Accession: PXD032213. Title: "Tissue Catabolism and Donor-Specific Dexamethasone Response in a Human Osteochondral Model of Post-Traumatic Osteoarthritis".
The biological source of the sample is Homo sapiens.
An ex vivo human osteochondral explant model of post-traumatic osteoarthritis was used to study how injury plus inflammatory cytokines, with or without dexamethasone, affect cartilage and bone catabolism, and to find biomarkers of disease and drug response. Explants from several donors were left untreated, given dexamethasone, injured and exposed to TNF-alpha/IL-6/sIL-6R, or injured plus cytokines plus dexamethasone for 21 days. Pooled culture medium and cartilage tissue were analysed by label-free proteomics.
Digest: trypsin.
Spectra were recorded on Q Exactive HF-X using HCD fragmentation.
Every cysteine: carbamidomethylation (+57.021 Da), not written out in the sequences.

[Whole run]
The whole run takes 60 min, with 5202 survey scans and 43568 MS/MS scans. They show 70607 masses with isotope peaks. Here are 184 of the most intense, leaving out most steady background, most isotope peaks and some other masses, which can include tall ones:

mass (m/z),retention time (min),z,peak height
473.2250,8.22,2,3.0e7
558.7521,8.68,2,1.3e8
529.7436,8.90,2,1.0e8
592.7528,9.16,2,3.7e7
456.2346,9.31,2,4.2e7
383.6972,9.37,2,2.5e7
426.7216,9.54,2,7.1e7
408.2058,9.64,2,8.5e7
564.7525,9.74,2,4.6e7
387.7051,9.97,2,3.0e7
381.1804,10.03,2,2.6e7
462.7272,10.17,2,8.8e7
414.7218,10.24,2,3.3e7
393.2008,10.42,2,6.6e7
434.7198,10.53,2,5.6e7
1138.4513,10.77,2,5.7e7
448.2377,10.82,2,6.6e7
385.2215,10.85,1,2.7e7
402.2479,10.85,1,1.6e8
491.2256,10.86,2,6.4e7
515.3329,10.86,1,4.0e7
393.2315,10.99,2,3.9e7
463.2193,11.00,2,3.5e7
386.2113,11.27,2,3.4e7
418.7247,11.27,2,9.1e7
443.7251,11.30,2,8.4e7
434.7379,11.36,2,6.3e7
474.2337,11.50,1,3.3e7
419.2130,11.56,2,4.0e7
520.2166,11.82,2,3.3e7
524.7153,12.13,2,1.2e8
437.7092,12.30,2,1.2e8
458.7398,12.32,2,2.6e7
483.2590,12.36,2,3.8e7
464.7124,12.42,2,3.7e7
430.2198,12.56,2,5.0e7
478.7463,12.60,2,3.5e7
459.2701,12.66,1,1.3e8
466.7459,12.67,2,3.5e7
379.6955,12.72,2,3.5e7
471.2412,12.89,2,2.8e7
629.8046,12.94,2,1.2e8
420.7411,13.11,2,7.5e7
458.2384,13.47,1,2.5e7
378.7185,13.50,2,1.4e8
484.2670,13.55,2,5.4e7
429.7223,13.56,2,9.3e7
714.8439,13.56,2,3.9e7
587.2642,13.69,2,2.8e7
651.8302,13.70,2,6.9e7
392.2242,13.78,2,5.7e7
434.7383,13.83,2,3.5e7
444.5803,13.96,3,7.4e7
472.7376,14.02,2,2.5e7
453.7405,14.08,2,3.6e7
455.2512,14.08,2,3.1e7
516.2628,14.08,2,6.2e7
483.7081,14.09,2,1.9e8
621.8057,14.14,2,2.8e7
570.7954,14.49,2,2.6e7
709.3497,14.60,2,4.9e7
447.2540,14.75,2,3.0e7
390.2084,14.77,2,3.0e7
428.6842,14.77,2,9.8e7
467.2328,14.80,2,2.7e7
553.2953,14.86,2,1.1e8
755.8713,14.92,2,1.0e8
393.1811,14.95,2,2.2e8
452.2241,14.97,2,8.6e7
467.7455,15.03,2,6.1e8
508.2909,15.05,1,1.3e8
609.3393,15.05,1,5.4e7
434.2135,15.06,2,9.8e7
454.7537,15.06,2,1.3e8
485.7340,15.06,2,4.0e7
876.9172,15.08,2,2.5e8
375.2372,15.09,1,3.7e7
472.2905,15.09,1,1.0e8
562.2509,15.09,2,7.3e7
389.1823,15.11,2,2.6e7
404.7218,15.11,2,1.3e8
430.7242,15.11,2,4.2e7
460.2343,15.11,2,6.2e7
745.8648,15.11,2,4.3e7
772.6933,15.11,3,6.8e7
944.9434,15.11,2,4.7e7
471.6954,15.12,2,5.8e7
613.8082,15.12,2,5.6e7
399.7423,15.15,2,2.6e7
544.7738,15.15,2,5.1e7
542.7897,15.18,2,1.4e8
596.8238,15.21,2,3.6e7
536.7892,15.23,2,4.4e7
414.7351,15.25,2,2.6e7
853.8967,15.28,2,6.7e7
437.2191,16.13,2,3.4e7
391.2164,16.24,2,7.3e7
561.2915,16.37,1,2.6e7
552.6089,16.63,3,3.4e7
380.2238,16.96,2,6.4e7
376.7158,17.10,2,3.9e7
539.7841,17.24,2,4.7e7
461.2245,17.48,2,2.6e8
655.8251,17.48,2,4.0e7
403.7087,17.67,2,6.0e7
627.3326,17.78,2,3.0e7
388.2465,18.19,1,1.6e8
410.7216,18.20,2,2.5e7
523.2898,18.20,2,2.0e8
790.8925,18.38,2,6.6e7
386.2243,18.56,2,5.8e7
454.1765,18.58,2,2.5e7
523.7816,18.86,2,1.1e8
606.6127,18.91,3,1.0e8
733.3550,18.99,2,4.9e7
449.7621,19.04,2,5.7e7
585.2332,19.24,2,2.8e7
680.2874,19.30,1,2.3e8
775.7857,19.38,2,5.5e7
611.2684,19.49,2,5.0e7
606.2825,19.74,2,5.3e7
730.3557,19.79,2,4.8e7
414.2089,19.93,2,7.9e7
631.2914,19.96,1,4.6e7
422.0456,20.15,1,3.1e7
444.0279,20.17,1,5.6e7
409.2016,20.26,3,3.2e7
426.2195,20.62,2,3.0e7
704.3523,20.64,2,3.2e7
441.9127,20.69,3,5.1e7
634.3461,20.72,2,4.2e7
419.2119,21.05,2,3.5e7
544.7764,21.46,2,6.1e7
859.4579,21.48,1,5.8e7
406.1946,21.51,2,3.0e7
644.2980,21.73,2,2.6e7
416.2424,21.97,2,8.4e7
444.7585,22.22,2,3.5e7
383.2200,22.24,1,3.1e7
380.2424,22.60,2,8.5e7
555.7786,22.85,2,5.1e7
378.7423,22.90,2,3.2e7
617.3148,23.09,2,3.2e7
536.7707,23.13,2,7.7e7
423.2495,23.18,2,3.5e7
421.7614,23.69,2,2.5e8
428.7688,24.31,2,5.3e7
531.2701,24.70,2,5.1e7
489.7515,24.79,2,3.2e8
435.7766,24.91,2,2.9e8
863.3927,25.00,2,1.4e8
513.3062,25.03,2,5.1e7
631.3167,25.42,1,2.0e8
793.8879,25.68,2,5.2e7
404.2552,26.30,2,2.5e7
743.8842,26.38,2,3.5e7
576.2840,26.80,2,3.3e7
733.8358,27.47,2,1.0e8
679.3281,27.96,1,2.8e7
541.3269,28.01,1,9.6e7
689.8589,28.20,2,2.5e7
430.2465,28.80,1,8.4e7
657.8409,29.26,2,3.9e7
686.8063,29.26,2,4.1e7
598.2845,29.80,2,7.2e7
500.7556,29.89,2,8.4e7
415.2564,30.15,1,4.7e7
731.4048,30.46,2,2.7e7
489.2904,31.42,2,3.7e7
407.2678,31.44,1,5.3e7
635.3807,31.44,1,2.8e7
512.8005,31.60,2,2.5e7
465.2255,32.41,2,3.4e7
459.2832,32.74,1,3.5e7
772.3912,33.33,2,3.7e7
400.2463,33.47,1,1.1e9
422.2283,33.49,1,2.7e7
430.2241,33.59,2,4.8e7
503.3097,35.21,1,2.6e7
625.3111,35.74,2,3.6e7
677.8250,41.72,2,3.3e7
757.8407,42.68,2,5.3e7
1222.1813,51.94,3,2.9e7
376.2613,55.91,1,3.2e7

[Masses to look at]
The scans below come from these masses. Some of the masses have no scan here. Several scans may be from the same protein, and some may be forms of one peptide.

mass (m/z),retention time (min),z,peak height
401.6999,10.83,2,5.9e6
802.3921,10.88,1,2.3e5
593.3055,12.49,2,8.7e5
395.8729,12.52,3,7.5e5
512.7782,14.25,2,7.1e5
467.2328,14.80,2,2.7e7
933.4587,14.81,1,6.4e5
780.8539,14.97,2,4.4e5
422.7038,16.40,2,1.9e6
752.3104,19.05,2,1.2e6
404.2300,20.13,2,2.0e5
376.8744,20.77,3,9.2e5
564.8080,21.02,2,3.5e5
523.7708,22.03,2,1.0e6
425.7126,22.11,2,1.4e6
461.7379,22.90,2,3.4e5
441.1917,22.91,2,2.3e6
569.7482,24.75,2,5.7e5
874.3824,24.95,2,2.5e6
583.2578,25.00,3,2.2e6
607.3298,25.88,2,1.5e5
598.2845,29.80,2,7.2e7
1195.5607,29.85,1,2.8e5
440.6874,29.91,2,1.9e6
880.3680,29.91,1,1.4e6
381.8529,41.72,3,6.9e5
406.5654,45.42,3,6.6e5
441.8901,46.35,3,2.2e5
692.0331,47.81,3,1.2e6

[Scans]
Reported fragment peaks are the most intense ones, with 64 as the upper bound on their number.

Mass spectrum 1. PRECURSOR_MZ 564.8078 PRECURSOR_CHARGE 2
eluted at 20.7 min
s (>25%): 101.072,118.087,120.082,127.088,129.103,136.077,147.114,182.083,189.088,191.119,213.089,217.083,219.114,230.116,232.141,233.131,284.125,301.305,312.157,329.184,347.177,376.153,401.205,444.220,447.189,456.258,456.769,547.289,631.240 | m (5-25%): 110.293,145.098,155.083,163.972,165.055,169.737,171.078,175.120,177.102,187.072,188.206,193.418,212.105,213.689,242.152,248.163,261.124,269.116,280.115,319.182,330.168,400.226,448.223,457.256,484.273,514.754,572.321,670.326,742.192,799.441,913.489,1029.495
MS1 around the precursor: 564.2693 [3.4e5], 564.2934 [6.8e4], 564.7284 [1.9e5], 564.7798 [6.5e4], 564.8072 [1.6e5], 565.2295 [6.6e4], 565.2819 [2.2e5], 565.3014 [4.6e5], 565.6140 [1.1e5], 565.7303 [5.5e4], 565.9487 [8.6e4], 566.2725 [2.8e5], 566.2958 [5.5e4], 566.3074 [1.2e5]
Suggested sequence: SELGAVKPDGR
Reliability: secure, 99%
Peaks accounted for: y1 175.120, y2 232.141, y4 444.220, y5 572.321, y8 799.441, y8^2+ 400.226, y9^2+ 456.769, b2 217.083, b3 330.168, b3-H2O 312.157, a2 189.088

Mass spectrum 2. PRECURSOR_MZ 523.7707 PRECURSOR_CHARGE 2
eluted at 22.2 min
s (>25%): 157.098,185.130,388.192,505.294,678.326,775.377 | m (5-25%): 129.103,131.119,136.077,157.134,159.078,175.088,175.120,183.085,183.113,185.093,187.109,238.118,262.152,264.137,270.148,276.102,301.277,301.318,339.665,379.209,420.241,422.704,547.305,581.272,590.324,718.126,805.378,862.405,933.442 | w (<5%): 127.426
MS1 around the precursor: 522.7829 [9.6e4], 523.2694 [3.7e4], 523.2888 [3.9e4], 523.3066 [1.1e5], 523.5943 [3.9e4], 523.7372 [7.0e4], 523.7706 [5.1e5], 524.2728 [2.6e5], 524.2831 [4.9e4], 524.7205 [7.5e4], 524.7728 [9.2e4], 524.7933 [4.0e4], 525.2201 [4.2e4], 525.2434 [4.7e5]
Suggested sequence: IASPPSDFGR
Reliability: secure, 99%
Peaks accounted for: y1 175.120, y3 379.209, y5 581.272, y6 678.326, y6^2+ 339.665, y7 775.377, y7^2+ 388.192, y8 862.405, y9 933.442, b2 185.130, y8-H2O^2+ 422.704, a2 157.134, internal SP-CO 157.098, internal AS 159.078, internal SP 185.093

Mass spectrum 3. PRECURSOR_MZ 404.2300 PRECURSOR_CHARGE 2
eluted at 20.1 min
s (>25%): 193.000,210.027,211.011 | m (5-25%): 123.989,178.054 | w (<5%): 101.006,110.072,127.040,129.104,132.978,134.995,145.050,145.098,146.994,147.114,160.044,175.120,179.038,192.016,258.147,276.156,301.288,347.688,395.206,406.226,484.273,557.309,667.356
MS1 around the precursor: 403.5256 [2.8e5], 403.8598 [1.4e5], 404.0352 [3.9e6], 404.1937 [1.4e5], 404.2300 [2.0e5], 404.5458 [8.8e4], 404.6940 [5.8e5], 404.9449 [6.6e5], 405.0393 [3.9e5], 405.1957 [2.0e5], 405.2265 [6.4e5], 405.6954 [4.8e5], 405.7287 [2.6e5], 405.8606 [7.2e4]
Suggested sequence: LHN(+0.98)GPLR
Reliability: favoured, 75%
Peaks accounted for: y1 175.120, y5 557.309, y6^2+ 347.688, parent-H2O^2+ 395.206, imm(H) 110.072

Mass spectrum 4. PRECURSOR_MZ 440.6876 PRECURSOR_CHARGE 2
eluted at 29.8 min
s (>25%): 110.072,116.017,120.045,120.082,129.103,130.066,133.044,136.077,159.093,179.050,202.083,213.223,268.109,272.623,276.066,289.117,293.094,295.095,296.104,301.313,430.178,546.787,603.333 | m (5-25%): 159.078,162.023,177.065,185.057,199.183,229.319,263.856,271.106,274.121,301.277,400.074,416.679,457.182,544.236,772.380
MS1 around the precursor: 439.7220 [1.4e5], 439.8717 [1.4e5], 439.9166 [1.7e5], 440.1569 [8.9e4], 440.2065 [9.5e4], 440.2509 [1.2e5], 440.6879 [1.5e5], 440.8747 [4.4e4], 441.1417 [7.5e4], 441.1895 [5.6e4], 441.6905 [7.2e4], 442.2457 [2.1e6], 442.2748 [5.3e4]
Suggested sequence: SNSWLNC
Reliability: secure, 99%
Peaks accounted for: y1 179.050, y2 293.094, b2 202.083, b3 289.117, y2-NH3 276.066, b2-NH3 185.057, b3-H2O 271.106, b4-H2O 457.182, imm(C(cam)) 133.044, imm(W) 159.093

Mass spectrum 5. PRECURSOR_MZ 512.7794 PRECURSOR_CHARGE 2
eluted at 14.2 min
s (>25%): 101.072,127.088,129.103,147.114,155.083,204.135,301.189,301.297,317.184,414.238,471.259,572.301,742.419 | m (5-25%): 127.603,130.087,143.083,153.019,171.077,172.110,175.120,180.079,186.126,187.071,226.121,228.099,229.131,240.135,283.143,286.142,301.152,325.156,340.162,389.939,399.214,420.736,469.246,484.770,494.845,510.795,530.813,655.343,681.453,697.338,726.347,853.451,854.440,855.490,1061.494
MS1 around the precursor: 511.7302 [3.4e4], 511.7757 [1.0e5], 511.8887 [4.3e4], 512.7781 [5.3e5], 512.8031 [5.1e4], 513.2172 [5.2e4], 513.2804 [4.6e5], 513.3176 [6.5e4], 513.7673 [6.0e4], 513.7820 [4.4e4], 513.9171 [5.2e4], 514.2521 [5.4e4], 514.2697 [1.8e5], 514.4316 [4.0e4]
Suggested sequence: GPQGLTGPP(+15.99)GK
Reliability: favoured, 70%
Peaks accounted for: y1 147.114, y2 204.135, y3 317.184, y4 414.238, y5 471.259, y8 742.419, b2 155.083, b3 283.143, b4 340.162, y1-H2O 129.103, y1-NH3 130.087, y2-H2O 186.126, y9-NH3 853.451, a2 127.088, internal P(+15.99)G-CO 143.083, internal P(+15.99)G 171.077, internal PQ 226.121, internal GPP(+15.99)G 325.156, imm(Q) 101.072, y9-NH3 13C 854.440

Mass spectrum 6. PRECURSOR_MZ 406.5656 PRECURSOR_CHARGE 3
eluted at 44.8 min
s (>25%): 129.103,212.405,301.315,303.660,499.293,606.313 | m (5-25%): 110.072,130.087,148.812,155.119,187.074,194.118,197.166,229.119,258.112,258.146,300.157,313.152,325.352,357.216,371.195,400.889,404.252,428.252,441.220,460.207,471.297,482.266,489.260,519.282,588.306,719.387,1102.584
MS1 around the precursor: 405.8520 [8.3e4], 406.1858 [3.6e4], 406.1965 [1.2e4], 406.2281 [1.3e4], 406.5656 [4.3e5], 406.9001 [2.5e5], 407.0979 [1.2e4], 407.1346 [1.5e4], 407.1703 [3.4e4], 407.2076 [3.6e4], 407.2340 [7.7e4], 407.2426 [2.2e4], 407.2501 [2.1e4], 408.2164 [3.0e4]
Suggested sequence: KIDAAISDKEK
Reliability: secure, 99%
Peaks accounted for: y3 404.252, y4 519.282, y5 606.313, y5^2+ 303.660, b3 357.216, b4 428.252, b5 499.293, y1-H2O 129.103, y1-NH3 130.087, y2-H2O 258.146, y3-NH3^2+ 194.118, y5-H2O 588.306, b5-NH3 482.266, a5 471.297, parent-NH3^3+ 400.889, internal DA 187.074, internal ID 229.119, internal DAA 258.112, internal IDA 300.157, internal IDAA 371.195, internal SDKE 460.207

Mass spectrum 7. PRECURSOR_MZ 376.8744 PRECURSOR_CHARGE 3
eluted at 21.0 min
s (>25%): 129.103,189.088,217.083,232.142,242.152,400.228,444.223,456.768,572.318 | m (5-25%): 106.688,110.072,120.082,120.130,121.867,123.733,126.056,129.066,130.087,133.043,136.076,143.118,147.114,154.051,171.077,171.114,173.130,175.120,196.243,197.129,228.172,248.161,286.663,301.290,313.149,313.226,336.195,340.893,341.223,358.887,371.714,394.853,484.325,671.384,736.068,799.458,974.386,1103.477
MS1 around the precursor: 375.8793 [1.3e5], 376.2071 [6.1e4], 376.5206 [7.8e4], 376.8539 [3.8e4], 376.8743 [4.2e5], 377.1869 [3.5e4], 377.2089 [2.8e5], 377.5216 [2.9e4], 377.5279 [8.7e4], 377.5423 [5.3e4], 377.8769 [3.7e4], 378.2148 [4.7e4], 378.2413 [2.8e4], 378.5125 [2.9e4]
The same neutral mass as scan 1, in a different charge state and at about the same time. Shared peaks include that scan's b2, y1, y2, y4, y5, y8^2+ and y9^2+.
Suggested sequence: SELGAVKPDGR
Reliability: secure, 99%
Peaks accounted for: y1 175.120, y2 232.142, y4 444.223, y5 572.318, y5^2+ 286.663, y6 671.384, y6^2+ 336.195, y7^2+ 371.714, y8^2+ 400.228, y9^2+ 456.768, b2 217.083, a2 189.088, internal GA 129.066, internal LG-CO 143.118, internal LG 171.114, internal VK 228.172, internal LGA 242.152, internal LGAV 341.223

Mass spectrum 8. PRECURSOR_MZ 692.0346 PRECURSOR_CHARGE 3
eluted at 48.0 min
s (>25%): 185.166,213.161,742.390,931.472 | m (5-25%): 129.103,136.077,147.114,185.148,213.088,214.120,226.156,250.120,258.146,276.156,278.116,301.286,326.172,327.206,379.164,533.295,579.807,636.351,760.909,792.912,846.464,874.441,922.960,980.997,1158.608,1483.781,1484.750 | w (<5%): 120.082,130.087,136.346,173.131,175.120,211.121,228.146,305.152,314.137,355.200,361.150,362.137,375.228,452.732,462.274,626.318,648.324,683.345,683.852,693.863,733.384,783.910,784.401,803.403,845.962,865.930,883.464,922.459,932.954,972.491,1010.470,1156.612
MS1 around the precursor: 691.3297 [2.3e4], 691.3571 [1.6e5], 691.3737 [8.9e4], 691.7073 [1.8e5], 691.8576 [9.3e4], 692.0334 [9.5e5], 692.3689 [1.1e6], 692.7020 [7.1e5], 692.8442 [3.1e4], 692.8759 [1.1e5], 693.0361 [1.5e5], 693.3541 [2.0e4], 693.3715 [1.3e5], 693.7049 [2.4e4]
Suggested sequence: IVNYTPDLPKDAVDSAVEK
Reliability: secure, 99%
Peaks accounted for: y1 147.114, y2 276.156, y3 375.228, y5 533.295, y6 648.324, y11 1158.608, y11^2+ 579.807, y12^2+ 636.351, y13^2+ 693.863, y14 1483.781, y14^2+ 742.390, y15^2+ 792.912, y16^2+ 874.441, y17^2+ 931.472, y18^2+ 980.997, b2 213.161, b3 327.206, b7 803.403, y1-H2O 129.103, y1-NH3 130.087, y2-H2O 258.146, y14-H2O^2+ 733.384, y15-H2O^2+ 783.910, y15-NH3^2+ 784.401, y16-NH3^2+ 865.930, y17-H2O^2+ 922.459, y17-NH3^2+ 922.960, y18-NH3^2+ 972.491, a2 185.166, internal PD 213.088, internal VN 214.120, internal PK 226.156, internal NY-CO 250.120, internal NY 278.116, internal TPD 314.137, internal PDL 326.172, internal NYT-H2O 361.150, internal NYT 379.164, internal PKDAVD 626.318, imm(Y) 136.077

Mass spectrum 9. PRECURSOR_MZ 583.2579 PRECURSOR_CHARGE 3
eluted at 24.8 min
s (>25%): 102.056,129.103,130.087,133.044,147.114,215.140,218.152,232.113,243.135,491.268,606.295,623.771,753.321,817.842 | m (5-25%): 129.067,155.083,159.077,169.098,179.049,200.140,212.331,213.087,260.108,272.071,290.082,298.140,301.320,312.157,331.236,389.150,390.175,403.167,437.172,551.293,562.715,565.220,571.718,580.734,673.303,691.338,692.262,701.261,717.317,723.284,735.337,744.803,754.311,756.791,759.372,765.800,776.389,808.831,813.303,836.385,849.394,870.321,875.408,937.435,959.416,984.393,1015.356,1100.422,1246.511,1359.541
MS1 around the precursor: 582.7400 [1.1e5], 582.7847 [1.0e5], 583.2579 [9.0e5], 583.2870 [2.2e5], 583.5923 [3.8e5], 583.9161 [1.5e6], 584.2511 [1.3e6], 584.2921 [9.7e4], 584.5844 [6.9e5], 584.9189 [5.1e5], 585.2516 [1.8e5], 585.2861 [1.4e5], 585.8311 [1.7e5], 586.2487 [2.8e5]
Suggested sequence: IECVSAETTEDCIAK and a sodium ion in place of a proton (+21.982 Da), position not fixed by the fragments
Reliability: probable, 90%
Peaks accounted for: y1 147.114, y2 218.152, y3 331.236, y4 491.268, y5 606.295, y6 735.337, y7 836.385, y8 937.435, y11^2+ 623.771, y12^2+ 673.303, y13^2+ 753.321, y14^2+ 817.842, b2 243.135, b3 403.167, y1-H2O 129.103, y1-NH3 130.087, y2-H2O 200.140, y13-NH3^2+ 744.803, y14-H2O^2+ 808.831, a2 215.140, internal SA 159.077, internal CV-CO 232.113, internal CV 260.108, internal EC-H2O 272.071, internal EC 290.082, internal ECV 389.150, imm(E) 102.056, imm(C(cam)) 133.044

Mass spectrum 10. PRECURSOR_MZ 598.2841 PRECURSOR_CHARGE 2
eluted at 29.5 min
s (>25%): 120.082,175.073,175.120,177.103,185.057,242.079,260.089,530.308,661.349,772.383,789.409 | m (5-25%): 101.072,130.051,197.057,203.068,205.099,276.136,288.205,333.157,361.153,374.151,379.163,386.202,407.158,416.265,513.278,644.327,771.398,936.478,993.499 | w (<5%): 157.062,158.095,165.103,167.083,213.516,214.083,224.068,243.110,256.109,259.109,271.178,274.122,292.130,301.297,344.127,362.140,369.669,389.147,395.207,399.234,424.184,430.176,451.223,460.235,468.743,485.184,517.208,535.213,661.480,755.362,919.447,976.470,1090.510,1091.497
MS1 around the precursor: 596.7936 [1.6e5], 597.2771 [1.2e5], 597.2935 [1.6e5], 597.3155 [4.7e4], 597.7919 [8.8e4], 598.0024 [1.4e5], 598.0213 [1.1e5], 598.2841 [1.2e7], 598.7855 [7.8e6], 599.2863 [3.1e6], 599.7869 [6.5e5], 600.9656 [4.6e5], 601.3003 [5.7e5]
Suggested sequence: DSGFQMNQLR
Reliability: secure, 99%
Peaks accounted for: y1 175.120, y2 288.205, y3 416.265, y4 530.308, y5 661.349, y6 789.409, y6^2+ 395.207, y7 936.478, y7^2+ 468.743, y8 993.499, b2 203.068, b3 260.089, b4 407.158, b5 535.213, y1-NH3 158.095, y2-NH3 271.178, y3-NH3 399.234, y4-NH3 513.278, y5-NH3 644.327, y6-NH3 772.383, y7-NH3 919.447, y8-NH3 976.470, b2-H2O 185.057, b3-H2O 242.079, b4-H2O 389.147, b5-H2O 517.208, a2 175.073, a4 379.163, internal GF-CO 177.103, internal GF 205.099, internal NQ 243.110, internal SGF-H2O 274.122, internal FQ 276.136, internal SGF 292.130, internal GFQ 333.157, internal QMN 374.151, imm(Q) 101.072, imm(F) 120.082

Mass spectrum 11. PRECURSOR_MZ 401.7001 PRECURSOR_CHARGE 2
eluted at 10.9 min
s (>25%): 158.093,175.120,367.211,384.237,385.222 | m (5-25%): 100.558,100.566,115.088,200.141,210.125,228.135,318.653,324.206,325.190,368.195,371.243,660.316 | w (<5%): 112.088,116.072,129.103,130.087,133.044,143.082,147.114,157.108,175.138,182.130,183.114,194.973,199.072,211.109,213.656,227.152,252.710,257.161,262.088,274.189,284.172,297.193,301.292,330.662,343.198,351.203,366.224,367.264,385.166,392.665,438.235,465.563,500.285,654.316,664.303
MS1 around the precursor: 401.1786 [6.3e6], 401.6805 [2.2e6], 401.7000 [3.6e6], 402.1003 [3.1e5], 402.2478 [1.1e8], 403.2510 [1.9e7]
Suggested sequence: AACEPVR
Reliability: secure, 99%
Peaks accounted for: y1 175.120, y2 274.189, y3 371.243, y4 500.285, y5 660.316, y5^2+ 330.662, b2 143.082, y1-H2O 157.108, y1-NH3 158.093, y2-NH3 257.161, a2 115.088, imm(R-NH3) 112.088, imm(C(cam)) 133.044

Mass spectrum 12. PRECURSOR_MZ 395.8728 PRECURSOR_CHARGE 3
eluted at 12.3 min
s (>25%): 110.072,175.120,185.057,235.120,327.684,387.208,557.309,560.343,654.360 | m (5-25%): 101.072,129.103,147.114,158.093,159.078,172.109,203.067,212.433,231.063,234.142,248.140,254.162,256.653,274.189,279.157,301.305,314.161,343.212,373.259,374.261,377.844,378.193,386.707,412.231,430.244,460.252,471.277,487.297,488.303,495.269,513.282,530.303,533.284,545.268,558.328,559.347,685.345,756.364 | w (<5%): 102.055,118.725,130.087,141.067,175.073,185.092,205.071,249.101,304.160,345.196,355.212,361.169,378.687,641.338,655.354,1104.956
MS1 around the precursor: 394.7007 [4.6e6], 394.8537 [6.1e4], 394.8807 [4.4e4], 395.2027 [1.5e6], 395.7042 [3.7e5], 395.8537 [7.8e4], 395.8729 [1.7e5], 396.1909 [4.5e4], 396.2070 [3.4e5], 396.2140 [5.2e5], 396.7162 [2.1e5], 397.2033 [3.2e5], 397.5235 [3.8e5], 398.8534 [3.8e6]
Suggested sequence: RPTGTQDSPAR
Reliability: secure, 99%
Peaks accounted for: y1 175.120, y3 343.212, y3^2+ 172.109, y4 430.244, y5 545.268, b2 254.162, b3 355.212, b4 412.231, b5 513.282, b6 641.338, b7 756.364, b7^2+ 378.687, y1-NH3 158.093, b5-H2O 495.269, b5-H2O^2+ 248.140, imm(Q) 101.072

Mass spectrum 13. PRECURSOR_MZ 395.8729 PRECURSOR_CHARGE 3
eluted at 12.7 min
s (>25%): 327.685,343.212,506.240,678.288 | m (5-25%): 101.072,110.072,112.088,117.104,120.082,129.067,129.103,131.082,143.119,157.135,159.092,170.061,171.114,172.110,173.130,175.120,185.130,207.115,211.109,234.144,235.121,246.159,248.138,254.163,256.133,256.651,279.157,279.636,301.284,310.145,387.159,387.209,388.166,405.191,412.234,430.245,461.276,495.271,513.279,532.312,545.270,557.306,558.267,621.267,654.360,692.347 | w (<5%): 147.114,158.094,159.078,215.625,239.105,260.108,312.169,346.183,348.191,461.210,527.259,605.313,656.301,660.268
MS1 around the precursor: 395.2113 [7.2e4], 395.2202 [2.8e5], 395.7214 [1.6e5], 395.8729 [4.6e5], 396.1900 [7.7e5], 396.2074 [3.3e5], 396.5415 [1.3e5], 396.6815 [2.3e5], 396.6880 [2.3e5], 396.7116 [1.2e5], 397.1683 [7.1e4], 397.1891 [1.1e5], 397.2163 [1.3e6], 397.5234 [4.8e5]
Same precursor as scan 12 and at about the same time. Shared peaks include that scan's b2, b4, b5, y1, y3, y3^2+, y4 and y5.
Suggested sequence: RPTGTQDSPAR
Reliability: secure, 99%
Peaks accounted for: y1 175.120, y2 246.159, y3 343.212, y3^2+ 172.110, y4 430.245, y4^2+ 215.625, y5 545.270, b2 254.163, b4 412.234, b5 513.279, y1-NH3 158.094, y4-NH3^2+ 207.115, y5-H2O 527.259, y6-NH3 656.301, b5-H2O 495.271, b5-H2O^2+ 248.138, b6-H2O^2+ 312.169, internal PTG 256.133, imm(Q) 101.072, imm(R-NH3) 112.088

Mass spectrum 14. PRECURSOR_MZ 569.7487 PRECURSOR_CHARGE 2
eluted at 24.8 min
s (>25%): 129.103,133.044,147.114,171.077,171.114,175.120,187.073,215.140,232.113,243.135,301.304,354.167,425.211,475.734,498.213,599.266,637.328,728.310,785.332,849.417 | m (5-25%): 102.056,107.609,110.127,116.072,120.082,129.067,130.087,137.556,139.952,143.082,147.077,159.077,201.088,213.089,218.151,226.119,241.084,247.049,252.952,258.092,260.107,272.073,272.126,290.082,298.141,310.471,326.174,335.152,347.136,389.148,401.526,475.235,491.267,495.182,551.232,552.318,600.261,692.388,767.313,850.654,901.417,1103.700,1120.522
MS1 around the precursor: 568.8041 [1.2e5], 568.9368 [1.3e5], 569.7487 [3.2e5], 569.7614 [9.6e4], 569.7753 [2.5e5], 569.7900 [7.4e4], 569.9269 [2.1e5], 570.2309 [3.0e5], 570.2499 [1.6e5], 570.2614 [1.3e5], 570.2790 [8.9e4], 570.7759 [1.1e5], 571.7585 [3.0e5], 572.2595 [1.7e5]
Suggested sequence: (-17.03)-QEIGETYCR
Reliability: secure, 99%
Peaks accounted for: y1 175.120, y2 335.152, y3 498.213, y4 599.266, y5 728.310, y6 785.332, b2 241.084, b3 354.167, a2 213.089, a3 326.174, imm(E) 102.056, imm(C(cam)) 133.044, y4 13C 600.261

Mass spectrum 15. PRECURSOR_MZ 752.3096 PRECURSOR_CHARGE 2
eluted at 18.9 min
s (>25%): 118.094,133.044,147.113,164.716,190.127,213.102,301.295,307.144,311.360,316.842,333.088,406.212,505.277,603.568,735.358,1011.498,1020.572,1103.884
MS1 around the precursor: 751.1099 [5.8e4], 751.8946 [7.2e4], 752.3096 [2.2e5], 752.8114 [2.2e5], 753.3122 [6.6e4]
Suggested sequence: GDCCTNYQVVCK
Reliability: secure, 99%
Peaks accounted for: y1 147.113, y2 307.144, y3 406.212, y4 505.277, y8 1011.498, b3 333.088, imm(C(cam)) 133.044

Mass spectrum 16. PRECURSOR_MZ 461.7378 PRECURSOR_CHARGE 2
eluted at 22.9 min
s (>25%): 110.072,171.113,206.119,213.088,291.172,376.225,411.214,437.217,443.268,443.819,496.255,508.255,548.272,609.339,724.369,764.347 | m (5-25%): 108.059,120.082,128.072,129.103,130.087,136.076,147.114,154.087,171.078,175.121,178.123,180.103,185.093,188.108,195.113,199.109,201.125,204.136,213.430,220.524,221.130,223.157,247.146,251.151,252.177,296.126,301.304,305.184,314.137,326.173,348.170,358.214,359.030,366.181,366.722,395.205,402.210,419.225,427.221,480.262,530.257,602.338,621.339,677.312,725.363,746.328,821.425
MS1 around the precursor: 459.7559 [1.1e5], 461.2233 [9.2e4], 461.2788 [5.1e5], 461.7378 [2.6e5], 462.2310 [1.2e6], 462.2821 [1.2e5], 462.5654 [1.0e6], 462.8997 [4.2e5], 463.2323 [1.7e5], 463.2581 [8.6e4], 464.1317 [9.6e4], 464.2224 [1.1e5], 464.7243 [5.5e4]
Suggested sequence: none found
A peptide near this m/z would explain some peaks: HIDAALSEENTGK (3+, m/z 462.23): y1 147.114, y2 204.136, b2 251.151, y3 305.184, b3 366.181, y4 419.225, b4 437.217, b5 508.255, y5 548.272, b6 621.339, y6 677.312, y7 764.347

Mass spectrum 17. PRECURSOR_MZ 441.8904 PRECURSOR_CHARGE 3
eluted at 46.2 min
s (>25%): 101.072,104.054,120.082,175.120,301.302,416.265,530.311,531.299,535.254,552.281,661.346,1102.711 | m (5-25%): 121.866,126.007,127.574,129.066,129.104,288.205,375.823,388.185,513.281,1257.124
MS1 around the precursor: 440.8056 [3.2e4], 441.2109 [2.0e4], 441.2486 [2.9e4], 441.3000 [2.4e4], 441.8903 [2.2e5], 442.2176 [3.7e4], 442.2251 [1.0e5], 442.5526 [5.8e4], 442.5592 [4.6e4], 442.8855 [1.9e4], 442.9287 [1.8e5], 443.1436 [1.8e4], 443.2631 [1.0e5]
Compared with scan 10, this peptide measures about 128.10 Da heavier. Shared peaks include scan 10's y1, y2, y3, y4 and y5. Moved by the same mass: scan 10's b3 to 388.185 (b4 here), b4 to 535.254 (b5 here).
Suggested sequence: KDSGFQMNQLR
Reliability: secure, 99%
Peaks accounted for: y1 175.120, y2 288.205, y3 416.265, y4 530.311, y5 661.346, b4 388.185, b5 535.254, y4-NH3 513.281, imm(Q) 101.072, imm(M) 104.054, imm(F) 120.082

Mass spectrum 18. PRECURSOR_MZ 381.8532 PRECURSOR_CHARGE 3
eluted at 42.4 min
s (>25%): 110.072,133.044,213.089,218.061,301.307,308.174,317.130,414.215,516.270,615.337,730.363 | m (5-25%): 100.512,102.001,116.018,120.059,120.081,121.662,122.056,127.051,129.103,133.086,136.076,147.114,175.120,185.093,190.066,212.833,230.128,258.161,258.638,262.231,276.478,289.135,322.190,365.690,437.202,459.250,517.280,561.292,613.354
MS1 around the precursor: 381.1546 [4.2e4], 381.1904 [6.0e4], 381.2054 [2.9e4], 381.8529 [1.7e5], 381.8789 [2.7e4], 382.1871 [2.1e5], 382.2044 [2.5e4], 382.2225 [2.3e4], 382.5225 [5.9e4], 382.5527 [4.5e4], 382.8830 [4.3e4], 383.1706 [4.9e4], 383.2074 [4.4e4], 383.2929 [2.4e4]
Suggested sequence: CGVPDVGHFR
Reliability: secure, 99%
Peaks accounted for: y1 175.120, y2 322.190, y3 459.250, y3^2+ 230.128, y4 516.270, y4^2+ 258.638, y5 615.337, y5^2+ 308.174, y6 730.363, y6^2+ 365.690, y7^2+ 414.215, y7^3+ 276.478, b2 218.061, b3 317.130, a1 133.044, a2 190.066, a3 289.135, internal PD-CO 185.093, internal PD 213.089, imm(H) 110.072, imm(F) 120.081, y4 13C 517.280

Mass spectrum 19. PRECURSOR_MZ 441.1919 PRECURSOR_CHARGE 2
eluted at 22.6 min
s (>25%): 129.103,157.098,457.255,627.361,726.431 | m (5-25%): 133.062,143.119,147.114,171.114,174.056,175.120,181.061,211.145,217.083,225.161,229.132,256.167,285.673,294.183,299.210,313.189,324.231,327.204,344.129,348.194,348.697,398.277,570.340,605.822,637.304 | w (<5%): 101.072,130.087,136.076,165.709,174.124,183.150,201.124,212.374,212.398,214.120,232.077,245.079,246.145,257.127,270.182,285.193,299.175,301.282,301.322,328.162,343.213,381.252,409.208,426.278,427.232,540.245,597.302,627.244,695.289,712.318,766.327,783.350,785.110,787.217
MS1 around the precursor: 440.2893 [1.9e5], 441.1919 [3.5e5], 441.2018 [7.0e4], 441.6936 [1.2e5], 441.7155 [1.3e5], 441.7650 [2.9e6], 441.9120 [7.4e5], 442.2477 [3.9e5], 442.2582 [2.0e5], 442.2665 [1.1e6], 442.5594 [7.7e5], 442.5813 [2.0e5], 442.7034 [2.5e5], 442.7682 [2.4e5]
Suggested sequence: DEPMDFK
Reliability: probable, 90%
Peaks accounted for: y1 147.114, y2 294.183, y3 409.208, y4 540.245, y5 637.304, b2 245.079, y1-H2O 129.103, y1-NH3 130.087, a2 217.083

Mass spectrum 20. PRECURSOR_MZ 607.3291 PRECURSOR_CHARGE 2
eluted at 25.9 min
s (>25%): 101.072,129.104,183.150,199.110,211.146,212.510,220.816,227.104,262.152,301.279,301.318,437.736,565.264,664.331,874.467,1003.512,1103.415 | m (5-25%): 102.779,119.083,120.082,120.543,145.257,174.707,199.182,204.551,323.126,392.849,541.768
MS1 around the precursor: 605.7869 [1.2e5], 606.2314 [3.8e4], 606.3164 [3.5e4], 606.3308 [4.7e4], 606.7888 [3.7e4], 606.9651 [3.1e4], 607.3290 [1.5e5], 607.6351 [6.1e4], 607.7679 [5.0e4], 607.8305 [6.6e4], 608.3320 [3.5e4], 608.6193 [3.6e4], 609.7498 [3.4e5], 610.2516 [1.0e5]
Suggested sequence: LPEPIVSTDSR
Reliability: favoured, 75%
Alternative assignments: IPEPLVSTDSR (outside chance, 25%)
These differ only by I and L, which have the same mass.
Peaks accounted for (top candidate): y2 262.152, y5 565.264, y6 664.331, y8 874.467, y8^2+ 437.736, y9 1003.512, b2 211.146, a2 183.150, internal PE-CO 199.110, internal PE 227.104

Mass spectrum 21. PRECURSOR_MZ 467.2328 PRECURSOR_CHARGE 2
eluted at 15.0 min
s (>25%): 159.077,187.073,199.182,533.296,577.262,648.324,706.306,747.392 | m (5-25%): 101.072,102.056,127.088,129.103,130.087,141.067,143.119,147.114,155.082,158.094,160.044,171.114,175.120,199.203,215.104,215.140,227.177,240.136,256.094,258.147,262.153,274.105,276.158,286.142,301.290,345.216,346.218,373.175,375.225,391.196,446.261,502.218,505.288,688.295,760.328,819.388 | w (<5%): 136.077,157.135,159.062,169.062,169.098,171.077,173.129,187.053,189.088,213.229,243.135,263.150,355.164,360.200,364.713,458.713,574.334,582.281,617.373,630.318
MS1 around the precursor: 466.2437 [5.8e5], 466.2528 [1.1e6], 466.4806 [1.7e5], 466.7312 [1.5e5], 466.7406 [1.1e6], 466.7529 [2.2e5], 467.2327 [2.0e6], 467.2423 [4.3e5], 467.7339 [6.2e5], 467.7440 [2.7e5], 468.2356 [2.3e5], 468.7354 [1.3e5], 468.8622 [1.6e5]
Against scan 8, the neutral mass is about 1140.63 Da lighter. The peaks in common include scan 8's y1, y2, y3, y5 and y6.
Suggested sequence: DAVDSAVEK
Reliability: secure, 99%
Peaks accounted for: y1 147.114, y2 276.158, y3 375.225, y4 446.261, y5 533.296, y6 648.324, y7 747.392, b2 187.073, b3 286.142, y1-H2O 129.103, y1-NH3 130.087, y6-H2O 630.318, b2-H2O 169.062, a2 159.077, a3 258.147, parent-NH3^2+ 458.713, internal AV-CO 143.119, internal AV 171.114, internal VD 215.104, internal DSA-H2O 256.094, internal DSA 274.105, internal AVDS 373.175, imm(E) 102.056

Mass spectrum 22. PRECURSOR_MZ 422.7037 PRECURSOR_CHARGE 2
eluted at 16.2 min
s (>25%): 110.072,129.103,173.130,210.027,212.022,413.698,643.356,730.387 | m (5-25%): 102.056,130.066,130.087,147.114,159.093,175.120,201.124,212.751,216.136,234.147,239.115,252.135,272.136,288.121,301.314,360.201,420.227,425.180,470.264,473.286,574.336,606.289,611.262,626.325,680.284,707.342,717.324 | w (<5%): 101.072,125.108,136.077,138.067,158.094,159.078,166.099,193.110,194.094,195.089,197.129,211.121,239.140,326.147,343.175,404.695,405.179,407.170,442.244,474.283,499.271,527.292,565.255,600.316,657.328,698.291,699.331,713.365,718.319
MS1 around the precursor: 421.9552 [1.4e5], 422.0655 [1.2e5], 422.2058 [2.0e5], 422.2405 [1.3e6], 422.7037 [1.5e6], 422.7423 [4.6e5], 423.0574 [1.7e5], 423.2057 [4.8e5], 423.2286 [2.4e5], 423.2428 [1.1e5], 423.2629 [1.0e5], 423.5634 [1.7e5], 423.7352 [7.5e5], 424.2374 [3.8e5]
Suggested sequence: HTGEWSK
Reliability: secure, 99%
Peaks accounted for: y1 147.114, y2 234.147, y3 420.227, y5 606.289, y6 707.342, b2 239.115, b4 425.180, b5 611.262, b6 698.291, y1-H2O 129.103, y1-NH3 130.087, y2-H2O 216.136, b4-H2O 407.170, b6-H2O 680.284, a2 211.121, parent-H2O^2+ 413.698, internal TG 159.078, internal TGE 288.121, imm(E) 102.056, imm(H) 110.072, imm(W) 159.093

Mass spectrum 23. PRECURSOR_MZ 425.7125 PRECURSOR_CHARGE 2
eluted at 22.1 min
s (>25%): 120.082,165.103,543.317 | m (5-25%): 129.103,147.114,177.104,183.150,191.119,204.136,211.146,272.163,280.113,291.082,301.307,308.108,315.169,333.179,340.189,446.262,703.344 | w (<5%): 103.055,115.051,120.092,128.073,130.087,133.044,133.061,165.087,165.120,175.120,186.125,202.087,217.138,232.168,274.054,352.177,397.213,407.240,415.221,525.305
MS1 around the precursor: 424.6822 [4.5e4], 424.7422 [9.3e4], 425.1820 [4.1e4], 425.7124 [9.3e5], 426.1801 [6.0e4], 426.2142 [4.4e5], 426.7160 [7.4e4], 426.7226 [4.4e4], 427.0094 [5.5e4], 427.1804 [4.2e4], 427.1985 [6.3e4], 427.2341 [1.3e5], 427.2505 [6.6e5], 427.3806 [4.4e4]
Suggested sequence: FCPLEGK
Reliability: secure, 99%
Peaks accounted for: y1 147.114, y2 204.136, y3 333.179, y4 446.262, y5 543.317, y5^2+ 272.163, y6 703.344, y6^2+ 352.177, b2 308.108, y1-H2O 129.103, y1-NH3 130.087, y2-H2O 186.125, y3-H2O 315.169, y5-H2O 525.305, a2 280.113, internal PL-CO 183.150, internal PL 211.146, internal PLE 340.189, internal PLEG 397.213, imm(F) 120.082, imm(C(cam)) 133.044

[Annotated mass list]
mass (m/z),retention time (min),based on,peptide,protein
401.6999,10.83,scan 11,AACEPVR,FRZB
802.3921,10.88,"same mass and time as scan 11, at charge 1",AACEPVR,FRZB
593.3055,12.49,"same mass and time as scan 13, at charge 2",RPTGTQDSPAR,COL11A2
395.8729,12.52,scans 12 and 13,RPTGTQDSPAR,COL11A2
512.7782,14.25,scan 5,GPQGLTGPP(+15.99)GK (uncertain),"COL11A2, if the peptide is right"
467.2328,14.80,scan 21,DAVDSAVEK,MMP3
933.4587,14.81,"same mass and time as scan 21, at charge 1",DAVDSAVEK,MMP3
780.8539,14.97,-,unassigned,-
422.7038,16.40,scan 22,HTGEWSK,COL3A1
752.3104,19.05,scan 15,GDCCTNYQVVCK,ENPP2
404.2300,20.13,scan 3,LHN(+0.98)GPLR (uncertain),"XYLT1, if the peptide is right"
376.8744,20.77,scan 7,SELGAVKPDGR,XYLT1
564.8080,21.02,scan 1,SELGAVKPDGR,XYLT1
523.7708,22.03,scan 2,IASPPSDFGR,XYLT1
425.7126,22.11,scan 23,FCPLEGK,XYLT1
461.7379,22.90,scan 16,unassigned,-
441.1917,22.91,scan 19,DEPMDFK,COL3A1
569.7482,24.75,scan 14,(-17.03)-QEIGETYCR,XYLT1
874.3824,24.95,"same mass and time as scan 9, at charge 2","IECVSAETTEDCIAK plus a sodium ion in place of a proton (+21.982 Da), site not determined",TF
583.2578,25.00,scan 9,"IECVSAETTEDCIAK, carrying a sodium ion in place of a proton (+21.982 Da) at an undetermined site",TF
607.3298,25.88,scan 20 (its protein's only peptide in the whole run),LPEPIVSTDSR (I or L uncertain),BMP1 (or a close relative) (rests on one peptide)
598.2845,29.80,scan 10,DSGFQMNQLR,TF
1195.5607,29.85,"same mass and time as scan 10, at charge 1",DSGFQMNQLR,TF
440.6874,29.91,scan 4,SNSWLNC,MMP3
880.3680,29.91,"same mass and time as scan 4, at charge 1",SNSWLNC,MMP3
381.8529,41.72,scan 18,CGVPDVGHFR,MMP3
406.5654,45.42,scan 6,KIDAAISDKEK,MMP3
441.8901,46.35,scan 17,KDSGFQMNQLR,TF
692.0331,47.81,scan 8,IVNYTPDLPKDAVDSAVEK,MMP3

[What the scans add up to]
- Scans 1, 2, 7, 14 and 23: 4 peptides of Xylosyltransferase 1 (XYLT1, Q86Y38). These scans cover residues 278-286, 300-306, 727-736 and 947-957 of its 959 residues. Scan 3 may belong here too.
- Scans 4, 6, 8, 18 and 21: 5 peptides of Stromelysin-1 (MMP3, P08254). These scans cover residues 92-101, 118-136, 387-397 and 471-477 of its 477 residues.
- Scans 9, 10 and 17: 3 peptides of Serotransferrin (TF, P02787). These scans cover residues 122-132 and 385-399 of its 698 residues.
- Scans 19 and 22: 2 peptides of Collagen alpha-1(III) chain (COL3A1, P02461). These scans cover residues 1222-1228 and 1420-1426 of its 1466 residues.